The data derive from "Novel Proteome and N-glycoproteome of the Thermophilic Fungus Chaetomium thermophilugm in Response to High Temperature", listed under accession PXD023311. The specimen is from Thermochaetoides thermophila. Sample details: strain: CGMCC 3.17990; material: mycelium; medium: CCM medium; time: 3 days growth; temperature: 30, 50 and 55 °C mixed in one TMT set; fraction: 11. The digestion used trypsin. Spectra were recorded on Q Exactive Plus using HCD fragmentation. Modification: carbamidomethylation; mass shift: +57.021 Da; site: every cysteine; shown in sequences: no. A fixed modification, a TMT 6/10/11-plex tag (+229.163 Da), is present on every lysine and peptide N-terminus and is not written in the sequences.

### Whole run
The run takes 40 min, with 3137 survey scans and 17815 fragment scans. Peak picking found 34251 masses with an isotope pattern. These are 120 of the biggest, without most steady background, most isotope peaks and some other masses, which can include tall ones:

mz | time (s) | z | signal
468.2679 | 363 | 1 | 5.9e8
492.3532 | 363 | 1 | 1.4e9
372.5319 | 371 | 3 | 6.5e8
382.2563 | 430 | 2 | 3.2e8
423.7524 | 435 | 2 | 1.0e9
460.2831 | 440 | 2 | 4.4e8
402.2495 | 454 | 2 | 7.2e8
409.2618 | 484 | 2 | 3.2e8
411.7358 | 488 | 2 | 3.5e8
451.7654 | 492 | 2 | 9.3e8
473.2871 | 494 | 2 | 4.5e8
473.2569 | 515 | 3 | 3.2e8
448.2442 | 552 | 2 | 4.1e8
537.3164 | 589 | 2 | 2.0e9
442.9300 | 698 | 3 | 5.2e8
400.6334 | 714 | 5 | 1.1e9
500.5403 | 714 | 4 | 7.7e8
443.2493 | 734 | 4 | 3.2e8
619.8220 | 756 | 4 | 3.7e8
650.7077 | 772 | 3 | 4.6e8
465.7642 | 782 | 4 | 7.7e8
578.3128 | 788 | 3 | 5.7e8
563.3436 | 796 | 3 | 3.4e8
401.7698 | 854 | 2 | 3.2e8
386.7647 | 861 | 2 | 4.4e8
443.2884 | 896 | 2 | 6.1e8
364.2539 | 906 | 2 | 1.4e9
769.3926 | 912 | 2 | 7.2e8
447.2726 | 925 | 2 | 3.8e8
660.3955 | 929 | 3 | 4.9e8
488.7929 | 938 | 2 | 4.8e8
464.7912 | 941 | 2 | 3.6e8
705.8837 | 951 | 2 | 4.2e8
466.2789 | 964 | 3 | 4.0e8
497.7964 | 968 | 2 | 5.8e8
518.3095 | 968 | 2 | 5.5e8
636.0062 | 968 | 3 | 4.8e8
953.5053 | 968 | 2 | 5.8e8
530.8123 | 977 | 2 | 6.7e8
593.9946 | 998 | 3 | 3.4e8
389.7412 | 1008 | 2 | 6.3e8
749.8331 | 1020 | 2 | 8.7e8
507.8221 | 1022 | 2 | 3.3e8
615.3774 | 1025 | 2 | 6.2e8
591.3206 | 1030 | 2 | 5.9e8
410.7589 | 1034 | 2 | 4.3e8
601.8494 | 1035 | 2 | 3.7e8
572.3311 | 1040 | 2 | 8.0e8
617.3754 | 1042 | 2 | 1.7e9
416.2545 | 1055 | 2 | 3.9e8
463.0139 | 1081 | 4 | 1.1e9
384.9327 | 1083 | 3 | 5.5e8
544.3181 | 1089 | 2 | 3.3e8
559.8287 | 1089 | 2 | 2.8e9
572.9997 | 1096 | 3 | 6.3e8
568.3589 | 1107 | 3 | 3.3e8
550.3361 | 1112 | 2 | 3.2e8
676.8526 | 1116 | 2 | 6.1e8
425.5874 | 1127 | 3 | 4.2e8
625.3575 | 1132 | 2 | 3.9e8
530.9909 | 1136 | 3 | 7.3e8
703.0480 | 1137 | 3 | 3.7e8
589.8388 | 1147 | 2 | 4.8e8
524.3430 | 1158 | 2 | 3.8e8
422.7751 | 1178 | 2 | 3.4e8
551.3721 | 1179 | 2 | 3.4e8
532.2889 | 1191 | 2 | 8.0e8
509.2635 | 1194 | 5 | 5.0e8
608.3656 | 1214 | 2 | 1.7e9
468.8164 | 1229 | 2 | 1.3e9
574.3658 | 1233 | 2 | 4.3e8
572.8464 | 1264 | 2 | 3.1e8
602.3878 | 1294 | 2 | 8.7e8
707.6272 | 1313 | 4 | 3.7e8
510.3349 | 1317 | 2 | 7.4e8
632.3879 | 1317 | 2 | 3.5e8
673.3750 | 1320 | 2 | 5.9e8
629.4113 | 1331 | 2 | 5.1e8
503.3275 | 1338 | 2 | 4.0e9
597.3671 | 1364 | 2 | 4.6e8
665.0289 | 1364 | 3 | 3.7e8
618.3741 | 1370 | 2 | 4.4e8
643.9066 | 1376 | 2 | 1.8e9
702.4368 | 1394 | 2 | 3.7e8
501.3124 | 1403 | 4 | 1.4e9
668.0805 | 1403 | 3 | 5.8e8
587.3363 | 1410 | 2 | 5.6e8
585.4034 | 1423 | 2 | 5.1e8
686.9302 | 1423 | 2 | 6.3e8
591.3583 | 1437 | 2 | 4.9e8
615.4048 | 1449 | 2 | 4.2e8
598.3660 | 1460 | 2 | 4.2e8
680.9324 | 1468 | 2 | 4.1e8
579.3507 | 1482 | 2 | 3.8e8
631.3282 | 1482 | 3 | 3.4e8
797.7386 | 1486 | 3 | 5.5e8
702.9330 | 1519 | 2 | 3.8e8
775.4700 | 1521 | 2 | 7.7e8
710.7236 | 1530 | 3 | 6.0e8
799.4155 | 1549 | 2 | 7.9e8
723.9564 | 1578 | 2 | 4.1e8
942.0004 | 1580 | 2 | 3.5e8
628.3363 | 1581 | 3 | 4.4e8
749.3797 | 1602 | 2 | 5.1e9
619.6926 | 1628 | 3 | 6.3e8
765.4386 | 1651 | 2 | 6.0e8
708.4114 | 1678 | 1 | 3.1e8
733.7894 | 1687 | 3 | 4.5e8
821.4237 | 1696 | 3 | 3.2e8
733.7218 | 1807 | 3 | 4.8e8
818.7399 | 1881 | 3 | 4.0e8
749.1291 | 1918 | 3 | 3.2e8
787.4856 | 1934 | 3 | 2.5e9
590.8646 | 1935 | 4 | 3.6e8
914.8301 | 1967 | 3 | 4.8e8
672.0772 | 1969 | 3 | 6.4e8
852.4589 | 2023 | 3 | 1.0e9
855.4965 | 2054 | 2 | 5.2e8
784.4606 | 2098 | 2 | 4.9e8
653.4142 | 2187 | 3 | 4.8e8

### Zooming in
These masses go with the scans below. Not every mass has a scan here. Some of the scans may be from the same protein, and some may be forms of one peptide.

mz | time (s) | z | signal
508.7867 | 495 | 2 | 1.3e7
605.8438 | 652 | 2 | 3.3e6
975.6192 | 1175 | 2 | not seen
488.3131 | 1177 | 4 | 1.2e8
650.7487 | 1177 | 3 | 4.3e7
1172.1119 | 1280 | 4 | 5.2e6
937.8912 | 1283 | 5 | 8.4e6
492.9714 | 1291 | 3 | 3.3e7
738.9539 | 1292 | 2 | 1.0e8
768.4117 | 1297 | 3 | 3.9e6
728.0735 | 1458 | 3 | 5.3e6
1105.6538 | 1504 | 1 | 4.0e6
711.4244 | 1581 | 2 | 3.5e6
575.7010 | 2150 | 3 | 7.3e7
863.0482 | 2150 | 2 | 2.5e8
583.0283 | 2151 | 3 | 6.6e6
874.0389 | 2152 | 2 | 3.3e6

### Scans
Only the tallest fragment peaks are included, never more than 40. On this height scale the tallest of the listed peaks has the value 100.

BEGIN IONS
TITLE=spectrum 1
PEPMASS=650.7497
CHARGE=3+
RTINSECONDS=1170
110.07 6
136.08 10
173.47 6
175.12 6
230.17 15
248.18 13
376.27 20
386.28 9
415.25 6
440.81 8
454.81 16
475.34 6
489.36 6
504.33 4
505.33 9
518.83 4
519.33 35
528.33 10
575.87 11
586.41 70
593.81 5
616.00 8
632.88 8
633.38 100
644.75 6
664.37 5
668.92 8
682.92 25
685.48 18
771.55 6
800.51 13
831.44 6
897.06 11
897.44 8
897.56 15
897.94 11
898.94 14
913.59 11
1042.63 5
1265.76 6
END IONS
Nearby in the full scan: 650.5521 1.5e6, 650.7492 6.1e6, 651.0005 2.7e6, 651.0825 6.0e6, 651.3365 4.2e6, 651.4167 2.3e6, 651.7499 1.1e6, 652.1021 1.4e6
Labelled peaks: 376.27 y1 | 489.36 y2 | 586.41 y3 | 685.48 y4 | 800.51 y5 | 913.59 y6 | 1042.63 y7 | 771.55 b3 | 386.28 b3(2+) | 454.81 b4(2+) | 519.33 b5(2+) | 575.87 b6(2+) | 1265.76 b7 | 633.38 b7(2+) | 682.92 b8(2+) | 644.75 parent-H2O(3+) | 110.07 imm(H) | 230.17 whole tag
Peptide call: KLAHELDVPLK
Conf.: confident
Alternatives: nothing close
Source protein: Dihydrolipoyllysine-residue acetyltransferase component of pyruvate dehydrogenase complex, mitochondrial (CTHT_0032020, G0S4X6, Chaetomium thermophilum)

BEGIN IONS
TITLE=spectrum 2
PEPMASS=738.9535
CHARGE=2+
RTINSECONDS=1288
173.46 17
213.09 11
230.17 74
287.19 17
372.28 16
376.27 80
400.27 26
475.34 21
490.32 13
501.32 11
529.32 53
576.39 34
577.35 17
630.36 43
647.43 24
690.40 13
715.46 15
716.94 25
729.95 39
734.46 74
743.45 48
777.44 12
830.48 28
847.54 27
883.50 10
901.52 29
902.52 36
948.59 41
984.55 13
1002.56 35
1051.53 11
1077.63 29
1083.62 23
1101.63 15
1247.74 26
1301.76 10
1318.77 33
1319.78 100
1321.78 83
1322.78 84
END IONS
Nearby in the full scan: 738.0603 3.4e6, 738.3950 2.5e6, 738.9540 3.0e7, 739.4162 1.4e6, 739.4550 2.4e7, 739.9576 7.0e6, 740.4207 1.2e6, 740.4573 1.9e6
Labelled peaks: 376.27 y1 | 475.34 y2 | 576.39 y3 | 647.43 y4 | 734.46 y5 | 847.54 y6 | 948.59 y7 | 1077.63 y8 | 287.19 b1 | 400.27 b2 | 529.32 b3 | 630.36 b4 | 743.45 b5 | 830.48 b6 | 901.52 b7 | 1002.56 b8 | 1101.63 b9 | 883.50 b7-H2O | 984.55 b8-H2O | 1083.62 b9-H2O | 372.28 a2 | 501.32 a3 | 715.46 a5 | 729.95 parent-H2O(2+) | 230.17 whole tag
Peptide call: GLETISATVK
Conf.: confident
Alternatives: nothing close
Source protein: Dihydrolipoyllysine-residue acetyltransferase component of pyruvate dehydrogenase complex, mitochondrial (CTHT_0032020, G0S4X6, Chaetomium thermophilum)

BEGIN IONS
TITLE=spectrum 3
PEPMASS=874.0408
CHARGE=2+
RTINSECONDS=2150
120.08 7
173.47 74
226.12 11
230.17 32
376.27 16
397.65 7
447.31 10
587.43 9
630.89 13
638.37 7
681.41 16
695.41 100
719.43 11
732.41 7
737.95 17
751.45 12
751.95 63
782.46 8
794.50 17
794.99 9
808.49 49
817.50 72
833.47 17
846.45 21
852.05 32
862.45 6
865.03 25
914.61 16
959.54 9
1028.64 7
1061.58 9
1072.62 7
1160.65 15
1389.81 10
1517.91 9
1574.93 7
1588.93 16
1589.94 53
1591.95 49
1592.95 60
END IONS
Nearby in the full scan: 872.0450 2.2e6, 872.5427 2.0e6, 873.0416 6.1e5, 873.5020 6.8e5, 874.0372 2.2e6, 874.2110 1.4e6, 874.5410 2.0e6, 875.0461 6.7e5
Labelled peaks: 719.43 y6 | 833.47 y7 | 1061.58 y9 | 1160.65 y10 | 587.43 b1 | 914.61 b4 | 1028.64 b5 | 1389.81 b8 | 695.41 b8(2+) | 751.95 b9(2+) | 808.49 b10(2+) | 865.03 parent-H2O(2+) | 230.17 whole tag
Peptide call: KVVENPLELLL with a sodium ion in place of a proton (+21.982 Da); the site is not settled
Conf.: probable
Alternatives: nothing close
Source protein: Dihydrolipoyllysine-residue acetyltransferase component of pyruvate dehydrogenase complex, mitochondrial (CTHT_0032020, G0S4X6, Chaetomium thermophilum)

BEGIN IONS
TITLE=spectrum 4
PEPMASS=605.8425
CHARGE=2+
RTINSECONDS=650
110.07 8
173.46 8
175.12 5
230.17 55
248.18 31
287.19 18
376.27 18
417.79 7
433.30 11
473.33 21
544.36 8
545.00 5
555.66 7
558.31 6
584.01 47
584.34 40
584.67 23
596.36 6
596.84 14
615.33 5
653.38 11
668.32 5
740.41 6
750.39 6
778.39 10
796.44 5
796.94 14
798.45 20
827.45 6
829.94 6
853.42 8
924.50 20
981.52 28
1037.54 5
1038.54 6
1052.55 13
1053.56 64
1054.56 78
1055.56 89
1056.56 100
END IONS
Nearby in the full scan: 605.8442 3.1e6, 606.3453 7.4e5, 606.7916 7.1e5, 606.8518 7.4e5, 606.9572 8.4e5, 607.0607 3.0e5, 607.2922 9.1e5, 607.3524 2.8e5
Labelled peaks: 376.27 y1 | 433.30 y2 | 596.36 y3 | 653.38 y4 | 740.41 y5 | 827.45 y6 | 924.50 y7 | 287.19 b1 | 558.31 b4 | 615.33 b5 | 778.39 b6 | 750.39 a6 | 596.84 parent-H2O(2+) | 230.17 whole tag
Peptide call: GPSSGYGK
Conf.: confident
Alternatives: nothing close
Source protein: Large ribosomal subunit protein uL15/eL18 domain-containing protein (CTHT_0072180, G0SFU6, Chaetomium thermophilum)

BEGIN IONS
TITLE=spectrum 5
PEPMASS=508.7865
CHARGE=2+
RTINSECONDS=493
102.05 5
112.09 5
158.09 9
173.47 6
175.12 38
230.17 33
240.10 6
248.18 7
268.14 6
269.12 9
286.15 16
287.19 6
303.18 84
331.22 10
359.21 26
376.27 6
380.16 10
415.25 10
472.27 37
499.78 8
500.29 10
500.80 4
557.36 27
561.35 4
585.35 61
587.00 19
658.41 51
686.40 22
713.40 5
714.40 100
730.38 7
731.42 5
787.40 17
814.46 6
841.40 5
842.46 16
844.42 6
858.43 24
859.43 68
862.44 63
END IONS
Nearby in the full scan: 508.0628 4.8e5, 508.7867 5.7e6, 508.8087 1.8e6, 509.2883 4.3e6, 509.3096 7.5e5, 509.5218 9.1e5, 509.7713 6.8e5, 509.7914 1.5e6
Labelled peaks: 175.12 y1 | 303.18 y2 | 730.38 y7 | 287.19 b1 | 415.25 b3 | 472.27 b4 | 585.35 b5 | 714.40 b6 | 842.46 b7 | 158.09 y1-NH3 | 286.15 y2-NH3 | 557.36 a5 | 686.40 a6 | 814.46 a7 | 499.78 parent-H2O(2+) | 102.05 imm(E) | 112.09 imm(R-NH3) | 230.17 whole tag
Peptide call: GGAGLEQR
Conf.: confident
Alternatives: nothing close
Source protein: Putative pre-mRNA splicing factor (CTHT_0011550, G0S0X2, Chaetomium thermophilum)

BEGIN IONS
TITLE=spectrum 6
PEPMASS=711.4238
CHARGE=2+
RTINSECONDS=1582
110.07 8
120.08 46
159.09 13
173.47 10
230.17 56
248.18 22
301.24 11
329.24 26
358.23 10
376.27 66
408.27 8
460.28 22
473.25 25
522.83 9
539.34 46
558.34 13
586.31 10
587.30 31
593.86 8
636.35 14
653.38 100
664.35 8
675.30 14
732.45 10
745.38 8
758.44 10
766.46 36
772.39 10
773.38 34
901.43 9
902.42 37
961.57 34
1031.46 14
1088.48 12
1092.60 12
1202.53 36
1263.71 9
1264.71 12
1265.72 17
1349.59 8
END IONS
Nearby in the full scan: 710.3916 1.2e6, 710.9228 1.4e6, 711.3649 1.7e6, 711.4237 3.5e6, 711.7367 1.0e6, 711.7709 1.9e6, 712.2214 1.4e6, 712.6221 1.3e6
Labelled peaks: none
Peptide call: unassigned

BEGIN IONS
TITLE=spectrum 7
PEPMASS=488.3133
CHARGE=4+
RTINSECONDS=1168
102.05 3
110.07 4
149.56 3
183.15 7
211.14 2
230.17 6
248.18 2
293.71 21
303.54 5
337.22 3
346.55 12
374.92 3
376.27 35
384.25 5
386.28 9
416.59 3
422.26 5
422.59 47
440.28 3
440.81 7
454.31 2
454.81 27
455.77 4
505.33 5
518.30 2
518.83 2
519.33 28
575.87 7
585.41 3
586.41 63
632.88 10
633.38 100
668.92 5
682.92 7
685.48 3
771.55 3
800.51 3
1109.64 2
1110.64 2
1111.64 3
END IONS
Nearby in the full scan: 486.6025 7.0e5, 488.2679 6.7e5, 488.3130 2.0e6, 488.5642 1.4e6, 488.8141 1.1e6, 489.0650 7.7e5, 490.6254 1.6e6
Same neutral mass as scan 1, at another charge and at about the same time. Shared peaks include that scan's b5(2+), b6(2+), b7(2+), b8(2+), y1, y3, y4 and y5.
Labelled peaks: 376.27 y1 | 586.41 y3 | 293.71 y3(2+) | 685.48 y4 | 800.51 y5 | 771.55 b3 | 386.28 b3(2+) | 454.81 b4(2+) | 303.54 b4(3+) | 519.33 b5(2+) | 346.55 b5(3+) | 575.87 b6(2+) | 384.25 b6(3+) | 633.38 b7(2+) | 422.59 b7(3+) | 682.92 b8(2+) | 183.15 PL-CO internal | 211.14 PL internal | 102.05 imm(E) | 110.07 imm(H) | 230.17 whole tag
Peptide call: KLAHELDVPLK
Conf.: confident
Alternatives: nothing close
Source protein: Dihydrolipoyllysine-residue acetyltransferase component of pyruvate dehydrogenase complex, mitochondrial (CTHT_0032020, G0S4X6, Chaetomium thermophilum)

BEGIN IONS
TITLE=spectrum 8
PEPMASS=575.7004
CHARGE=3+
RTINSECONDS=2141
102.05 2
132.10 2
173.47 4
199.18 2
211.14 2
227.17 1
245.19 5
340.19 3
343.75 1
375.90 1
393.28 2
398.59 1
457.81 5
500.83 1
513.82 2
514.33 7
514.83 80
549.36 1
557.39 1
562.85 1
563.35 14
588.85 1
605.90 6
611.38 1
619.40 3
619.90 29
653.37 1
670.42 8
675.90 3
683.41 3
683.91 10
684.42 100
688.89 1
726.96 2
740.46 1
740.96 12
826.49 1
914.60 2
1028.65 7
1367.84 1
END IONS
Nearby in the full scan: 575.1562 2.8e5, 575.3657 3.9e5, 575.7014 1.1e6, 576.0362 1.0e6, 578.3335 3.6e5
Against scan 3, this peptide measures about 21.99 Da lighter. The peaks in common include that scan's b4 and b5. Shifted by that mass, divided by the ion's charge: scan 3's b8 to 1367.84, b8(2+) to 684.42, b9(2+) to 740.96.
Labelled peaks: 132.10 y1 | 245.19 y2 | 343.75 b2(2+) | 393.28 b3(2+) | 914.60 b4 | 457.81 b4(2+) | 1028.65 b5 | 514.83 b5(2+) | 563.35 b6(2+) | 619.90 b7(2+) | 1367.84 b8 | 684.42 b8(2+) | 740.96 b9(2+) | 227.17 y2-H2O | 611.38 b7-NH3(2+) | 675.90 b8-NH3(2+) | 211.14 PL internal | 340.19 PLE internal | 102.05 imm(E)
Peptide call: KVVENPLELLL
Conf.: confident
Alternatives: nothing close
Source protein: Dihydrolipoyllysine-residue acetyltransferase component of pyruvate dehydrogenase complex, mitochondrial (CTHT_0032020, G0S4X6, Chaetomium thermophilum)

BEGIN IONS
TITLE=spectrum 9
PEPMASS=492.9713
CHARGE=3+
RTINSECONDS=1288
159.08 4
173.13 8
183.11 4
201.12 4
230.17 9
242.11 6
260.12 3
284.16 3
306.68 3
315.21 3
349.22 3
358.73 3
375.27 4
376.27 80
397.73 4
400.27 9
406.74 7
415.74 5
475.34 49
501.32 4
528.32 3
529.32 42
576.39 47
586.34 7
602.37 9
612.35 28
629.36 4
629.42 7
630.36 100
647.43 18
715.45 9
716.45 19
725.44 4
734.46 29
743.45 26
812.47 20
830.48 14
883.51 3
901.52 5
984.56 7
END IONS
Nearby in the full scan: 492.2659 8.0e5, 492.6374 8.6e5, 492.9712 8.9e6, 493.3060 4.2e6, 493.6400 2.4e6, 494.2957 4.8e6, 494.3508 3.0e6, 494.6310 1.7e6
Same neutral mass as scan 2, in a different charge state and at about the same time. Shared peaks include that scan's b5, b6, b7, y1, y2, y3, y4 and y5.
Labelled peaks: 376.27 y1 | 475.34 y2 | 576.39 y3 | 647.43 y4 | 734.46 y5 | 400.27 b2 | 529.32 b3 | 630.36 b4 | 743.45 b5 | 830.48 b6 | 901.52 b7 | 629.42 y4-H2O | 315.21 y4-H2O(2+) | 716.45 y5-H2O | 358.73 y5-H2O(2+) | 612.35 b4-H2O | 725.44 b5-H2O | 812.47 b6-H2O | 883.51 b7-H2O | 984.56 b8-H2O | 501.32 a3 | 602.37 a4 | 715.45 a5 | 159.08 SA internal | 173.13 IS-CO internal | 183.11 IS-H2O internal | 201.12 IS internal | 242.11 SAT-H2O internal | 260.12 SAT internal | 230.17 whole tag
Peptide call: GLETISATVK
Conf.: confident
Alternatives: nothing close
Source protein: Dihydrolipoyllysine-residue acetyltransferase component of pyruvate dehydrogenase complex, mitochondrial (CTHT_0032020, G0S4X6, Chaetomium thermophilum)

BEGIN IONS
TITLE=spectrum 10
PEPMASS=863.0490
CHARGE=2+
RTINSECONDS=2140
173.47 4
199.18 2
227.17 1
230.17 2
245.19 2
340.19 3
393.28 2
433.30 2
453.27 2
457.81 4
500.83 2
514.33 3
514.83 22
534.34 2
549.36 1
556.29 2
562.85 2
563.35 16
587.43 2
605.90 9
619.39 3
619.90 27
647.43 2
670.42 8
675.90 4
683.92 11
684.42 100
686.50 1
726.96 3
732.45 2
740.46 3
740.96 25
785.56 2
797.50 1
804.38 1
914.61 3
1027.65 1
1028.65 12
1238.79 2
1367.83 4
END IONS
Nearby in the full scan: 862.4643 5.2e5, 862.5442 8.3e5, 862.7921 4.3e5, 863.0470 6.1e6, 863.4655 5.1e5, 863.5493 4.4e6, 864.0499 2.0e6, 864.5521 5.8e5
Same neutral mass as scan 8, in a different charge state and at about the same time. The peaks in common include that scan's b5, b5(2+), b6(2+), b7(2+), b8, b8(2+), b9(2+) and y2.
Labelled peaks: 245.19 y2 | 587.43 b1 | 686.50 b2 | 785.56 b3 | 914.61 b4 | 1028.65 b5 | 514.83 b5(2+) | 563.35 b6(2+) | 1238.79 b7 | 619.90 b7(2+) | 1367.83 b8 | 684.42 b8(2+) | 740.96 b9(2+) | 797.50 b10(2+) | 227.17 y2-H2O | 675.90 b8-NH3(2+) | 732.45 b9-NH3(2+) | 340.19 PLE internal | 453.27 PLEL internal | 230.17 whole tag
Peptide call: KVVENPLELLL
Conf.: confident
Alternatives: nothing close
Source protein: Dihydrolipoyllysine-residue acetyltransferase component of pyruvate dehydrogenase complex, mitochondrial (CTHT_0032020, G0S4X6, Chaetomium thermophilum)

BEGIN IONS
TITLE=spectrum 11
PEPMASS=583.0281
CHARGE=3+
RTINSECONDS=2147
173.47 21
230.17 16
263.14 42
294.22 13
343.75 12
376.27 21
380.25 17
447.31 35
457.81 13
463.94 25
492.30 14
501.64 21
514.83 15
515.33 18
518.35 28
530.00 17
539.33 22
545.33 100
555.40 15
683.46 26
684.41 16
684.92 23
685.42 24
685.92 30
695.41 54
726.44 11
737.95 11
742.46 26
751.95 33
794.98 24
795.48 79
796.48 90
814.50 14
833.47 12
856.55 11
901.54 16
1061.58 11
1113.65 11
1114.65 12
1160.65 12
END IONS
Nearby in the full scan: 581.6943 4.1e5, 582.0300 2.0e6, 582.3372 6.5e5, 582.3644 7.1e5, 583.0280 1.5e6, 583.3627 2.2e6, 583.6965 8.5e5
Same neutral mass as scan 3, in a different charge state and at about the same time. The peaks in common include that scan's b8(2+), b9(2+), y7, y9 and y10.
Labelled peaks: 833.47 y7 | 1061.58 y9 | 1160.65 y10 | 294.22 b1(2+) | 343.75 b2(2+) | 457.81 b4(2+) | 514.83 b5(2+) | 695.41 b8(2+) | 751.95 b9(2+) | 230.17 whole tag | 515.33 b5(2+) 13C
Peptide call: KVVENPLELLL plus a sodium ion in place of a proton (+21.982 Da), site not determined
Conf.: probable
Alternatives: nothing close
Source protein: Dihydrolipoyllysine-residue acetyltransferase component of pyruvate dehydrogenase complex, mitochondrial (CTHT_0032020, G0S4X6, Chaetomium thermophilum)

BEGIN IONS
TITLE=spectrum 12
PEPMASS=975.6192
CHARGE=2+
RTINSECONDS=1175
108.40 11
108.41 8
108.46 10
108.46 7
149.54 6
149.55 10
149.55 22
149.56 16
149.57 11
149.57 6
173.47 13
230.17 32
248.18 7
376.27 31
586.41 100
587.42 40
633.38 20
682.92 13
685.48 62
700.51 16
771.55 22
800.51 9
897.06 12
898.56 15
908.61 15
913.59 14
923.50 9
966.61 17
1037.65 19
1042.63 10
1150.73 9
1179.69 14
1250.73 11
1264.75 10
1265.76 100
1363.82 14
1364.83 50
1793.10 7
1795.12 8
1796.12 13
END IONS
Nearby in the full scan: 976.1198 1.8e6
Same neutral mass as scan 7, at another charge and at about the same time. The peaks in common include that scan's b3, b7(2+), b8(2+), y1, y3, y4 and y5.
Labelled peaks: 376.27 y1 | 586.41 y3 | 685.48 y4 | 800.51 y5 | 913.59 y6 | 1042.63 y7 | 1179.69 y8 | 1250.73 y9 | 1363.82 y10 | 587.42 b1 | 700.51 b2 | 771.55 b3 | 908.61 b4 | 1037.65 b5 | 1150.73 b6 | 1265.76 b7 | 633.38 b7(2+) | 1364.83 b8 | 682.92 b8(2+) | 966.61 parent-H2O(2+) | 230.17 whole tag
Peptide call: KLAHELDVPLK
Conf.: confident
Alternatives: nothing close
Source protein: Dihydrolipoyllysine-residue acetyltransferase component of pyruvate dehydrogenase complex, mitochondrial (CTHT_0032020, G0S4X6, Chaetomium thermophilum)

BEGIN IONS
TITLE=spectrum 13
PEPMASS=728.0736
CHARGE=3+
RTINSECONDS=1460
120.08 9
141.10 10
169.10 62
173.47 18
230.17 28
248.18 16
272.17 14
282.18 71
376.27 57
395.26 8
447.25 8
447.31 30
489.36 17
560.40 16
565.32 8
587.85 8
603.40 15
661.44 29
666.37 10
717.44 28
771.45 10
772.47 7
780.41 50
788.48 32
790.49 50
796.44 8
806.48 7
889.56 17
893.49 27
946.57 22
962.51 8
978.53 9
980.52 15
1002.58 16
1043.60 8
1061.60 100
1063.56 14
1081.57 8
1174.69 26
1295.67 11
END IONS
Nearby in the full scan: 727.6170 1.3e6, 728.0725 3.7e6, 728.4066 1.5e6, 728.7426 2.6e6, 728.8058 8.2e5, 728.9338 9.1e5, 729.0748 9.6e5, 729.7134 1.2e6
Labelled peaks: 376.27 y1 | 489.36 y2 | 603.40 y3 | 717.44 y4 | 788.48 y5 | 1002.58 y7 | 565.32 b3 | 666.37 b4 | 780.41 b5 | 893.49 b6 | 980.52 b7 | 1081.57 b8 | 1295.67 b10 | 771.45 y5-NH3 | 962.51 b7-H2O | 1063.56 b8-H2O | 230.17 whole tag
Peptide call: YATTNLSTVDVANNLK
Conf.: confident
Alternatives: nothing close
Source protein: Putative pre-mRNA splicing factor (CTHT_0011550, G0S0X2, Chaetomium thermophilum)

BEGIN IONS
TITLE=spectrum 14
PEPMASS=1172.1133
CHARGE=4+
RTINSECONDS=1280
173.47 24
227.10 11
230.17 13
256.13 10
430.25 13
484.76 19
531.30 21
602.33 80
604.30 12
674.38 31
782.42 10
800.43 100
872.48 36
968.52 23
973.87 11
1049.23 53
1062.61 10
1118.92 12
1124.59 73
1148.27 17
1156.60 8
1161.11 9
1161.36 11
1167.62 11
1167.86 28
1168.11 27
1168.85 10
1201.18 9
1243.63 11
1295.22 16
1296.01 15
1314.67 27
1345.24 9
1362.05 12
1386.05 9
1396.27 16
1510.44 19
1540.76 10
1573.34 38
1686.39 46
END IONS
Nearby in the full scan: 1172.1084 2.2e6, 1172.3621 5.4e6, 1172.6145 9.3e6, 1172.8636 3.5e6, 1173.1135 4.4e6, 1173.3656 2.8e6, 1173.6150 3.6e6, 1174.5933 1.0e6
Labelled peaks: 1062.61 y8 | 674.38 y10(2+) | 872.48 y14(2+) | 1345.24 y21(2+) | 973.87 y23(3+) | 1573.34 y25(2+) | 1049.23 y25(3+) | 1686.39 y27(2+) | 1124.59 y27(3+) | 1148.27 y28(3+) | 1296.01 y33(3+) | 1362.05 y35(3+) | 430.25 b2 | 531.30 b3 | 602.33 b4 | 800.43 b6 | 968.52 b8 | 1156.60 b10 | 1243.63 b11 | 1314.67 b12 | 1540.76 b14 | 782.42 b6-H2O | 1167.86 parent-NH3(4+) | 227.10 PE internal | 256.13 PAS internal | 230.17 whole tag | 1168.11 parent-NH3(4+) 13C
Peptide call: AETAPTPASTSAPEPEETTSTGKLEPALDREPNVSFAAK
Conf.: probable
Alternatives: nothing close
Source protein: Dihydrolipoyllysine-residue acetyltransferase component of pyruvate dehydrogenase complex, mitochondrial (CTHT_0032020, G0S4X6, Chaetomium thermophilum)

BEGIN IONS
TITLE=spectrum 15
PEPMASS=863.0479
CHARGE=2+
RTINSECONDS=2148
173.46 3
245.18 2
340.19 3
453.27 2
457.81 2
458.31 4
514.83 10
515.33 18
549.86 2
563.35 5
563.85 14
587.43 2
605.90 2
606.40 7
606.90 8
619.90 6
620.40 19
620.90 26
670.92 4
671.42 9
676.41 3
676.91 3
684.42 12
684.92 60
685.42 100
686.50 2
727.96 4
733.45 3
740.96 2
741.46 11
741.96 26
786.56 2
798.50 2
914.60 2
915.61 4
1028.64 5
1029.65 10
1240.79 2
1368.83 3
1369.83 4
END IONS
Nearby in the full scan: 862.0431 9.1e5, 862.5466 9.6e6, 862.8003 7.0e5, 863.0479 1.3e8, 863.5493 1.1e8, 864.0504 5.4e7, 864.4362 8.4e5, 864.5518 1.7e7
The same neutral mass as scan 8, at another charge and at about the same time. Shared peaks include scan 8's b4, b5, b5(2+), b6(2+), b7(2+), b8(2+), b9(2+) and y2.
Labelled peaks: 245.18 y2 | 587.43 b1 | 686.50 b2 | 914.60 b4 | 1028.64 b5 | 514.83 b5(2+) | 563.35 b6(2+) | 619.90 b7(2+) | 684.42 b8(2+) | 740.96 b9(2+)
Peptide call: KVVENPLELLL
Conf.: probable
Alternatives: nothing close
Source protein: Dihydrolipoyllysine-residue acetyltransferase component of pyruvate dehydrogenase complex, mitochondrial (CTHT_0032020, G0S4X6, Chaetomium thermophilum)

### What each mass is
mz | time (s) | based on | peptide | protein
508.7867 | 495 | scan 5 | GGAGLEQR | Putative pre-mRNA splicing factor (G0S0X2)
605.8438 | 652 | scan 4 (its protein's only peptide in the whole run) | GPSSGYGK | Large ribosomal subunit protein uL15/eL18 domain-containing protein (G0SFU6) (rests on one peptide)
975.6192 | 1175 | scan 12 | KLAHELDVPLK | CTHT_0032020
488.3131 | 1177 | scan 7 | KLAHELDVPLK | CTHT_0032020
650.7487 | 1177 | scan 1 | KLAHELDVPLK | CTHT_0032020
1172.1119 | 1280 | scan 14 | AETAPTPASTSAPEPEETTSTGKLEPALDREPNVSFAAK | CTHT_0032020
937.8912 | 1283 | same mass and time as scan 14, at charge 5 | AETAPTPASTSAPEPEETTSTGKLEPALDREPNVSFAAK | CTHT_0032020
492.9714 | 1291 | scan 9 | GLETISATVK | CTHT_0032020
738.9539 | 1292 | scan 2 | GLETISATVK | CTHT_0032020
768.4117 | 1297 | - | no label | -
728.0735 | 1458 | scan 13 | YATTNLSTVDVANNLK | Putative pre-mRNA splicing factor (G0S0X2)
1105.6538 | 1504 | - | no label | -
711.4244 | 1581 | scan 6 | no label | -
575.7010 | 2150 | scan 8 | KVVENPLELLL | CTHT_0032020
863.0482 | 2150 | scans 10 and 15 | KVVENPLELLL | CTHT_0032020
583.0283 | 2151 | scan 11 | KVVENPLELLL, carrying a sodium ion in place of a proton (+21.982 Da) at an undetermined site | CTHT_0032020
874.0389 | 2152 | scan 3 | KVVENPLELLL plus a sodium ion in place of a proton (+21.982 Da), site not determined | CTHT_0032020

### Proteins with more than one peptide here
- Scans 1, 2, 3, 7, 8, 9, 10, 11, 12, 14 and 15: 4 peptides of Dihydrolipoyllysine-residue acetyltransferase component of pyruvate dehydrogenase complex, mitochondrial (CTHT_0032020, G0S4X6, Chaetomium thermophilum). These scans cover residues 145-194, 341-350 and 449-459 of its 459 residues.
- Scans 5 and 13: 2 peptides of Putative pre-mRNA splicing factor (CTHT_0011550, G0S0X2, Chaetomium thermophilum). These scans cover residues 49-56 and 455-470 of its 534 residues.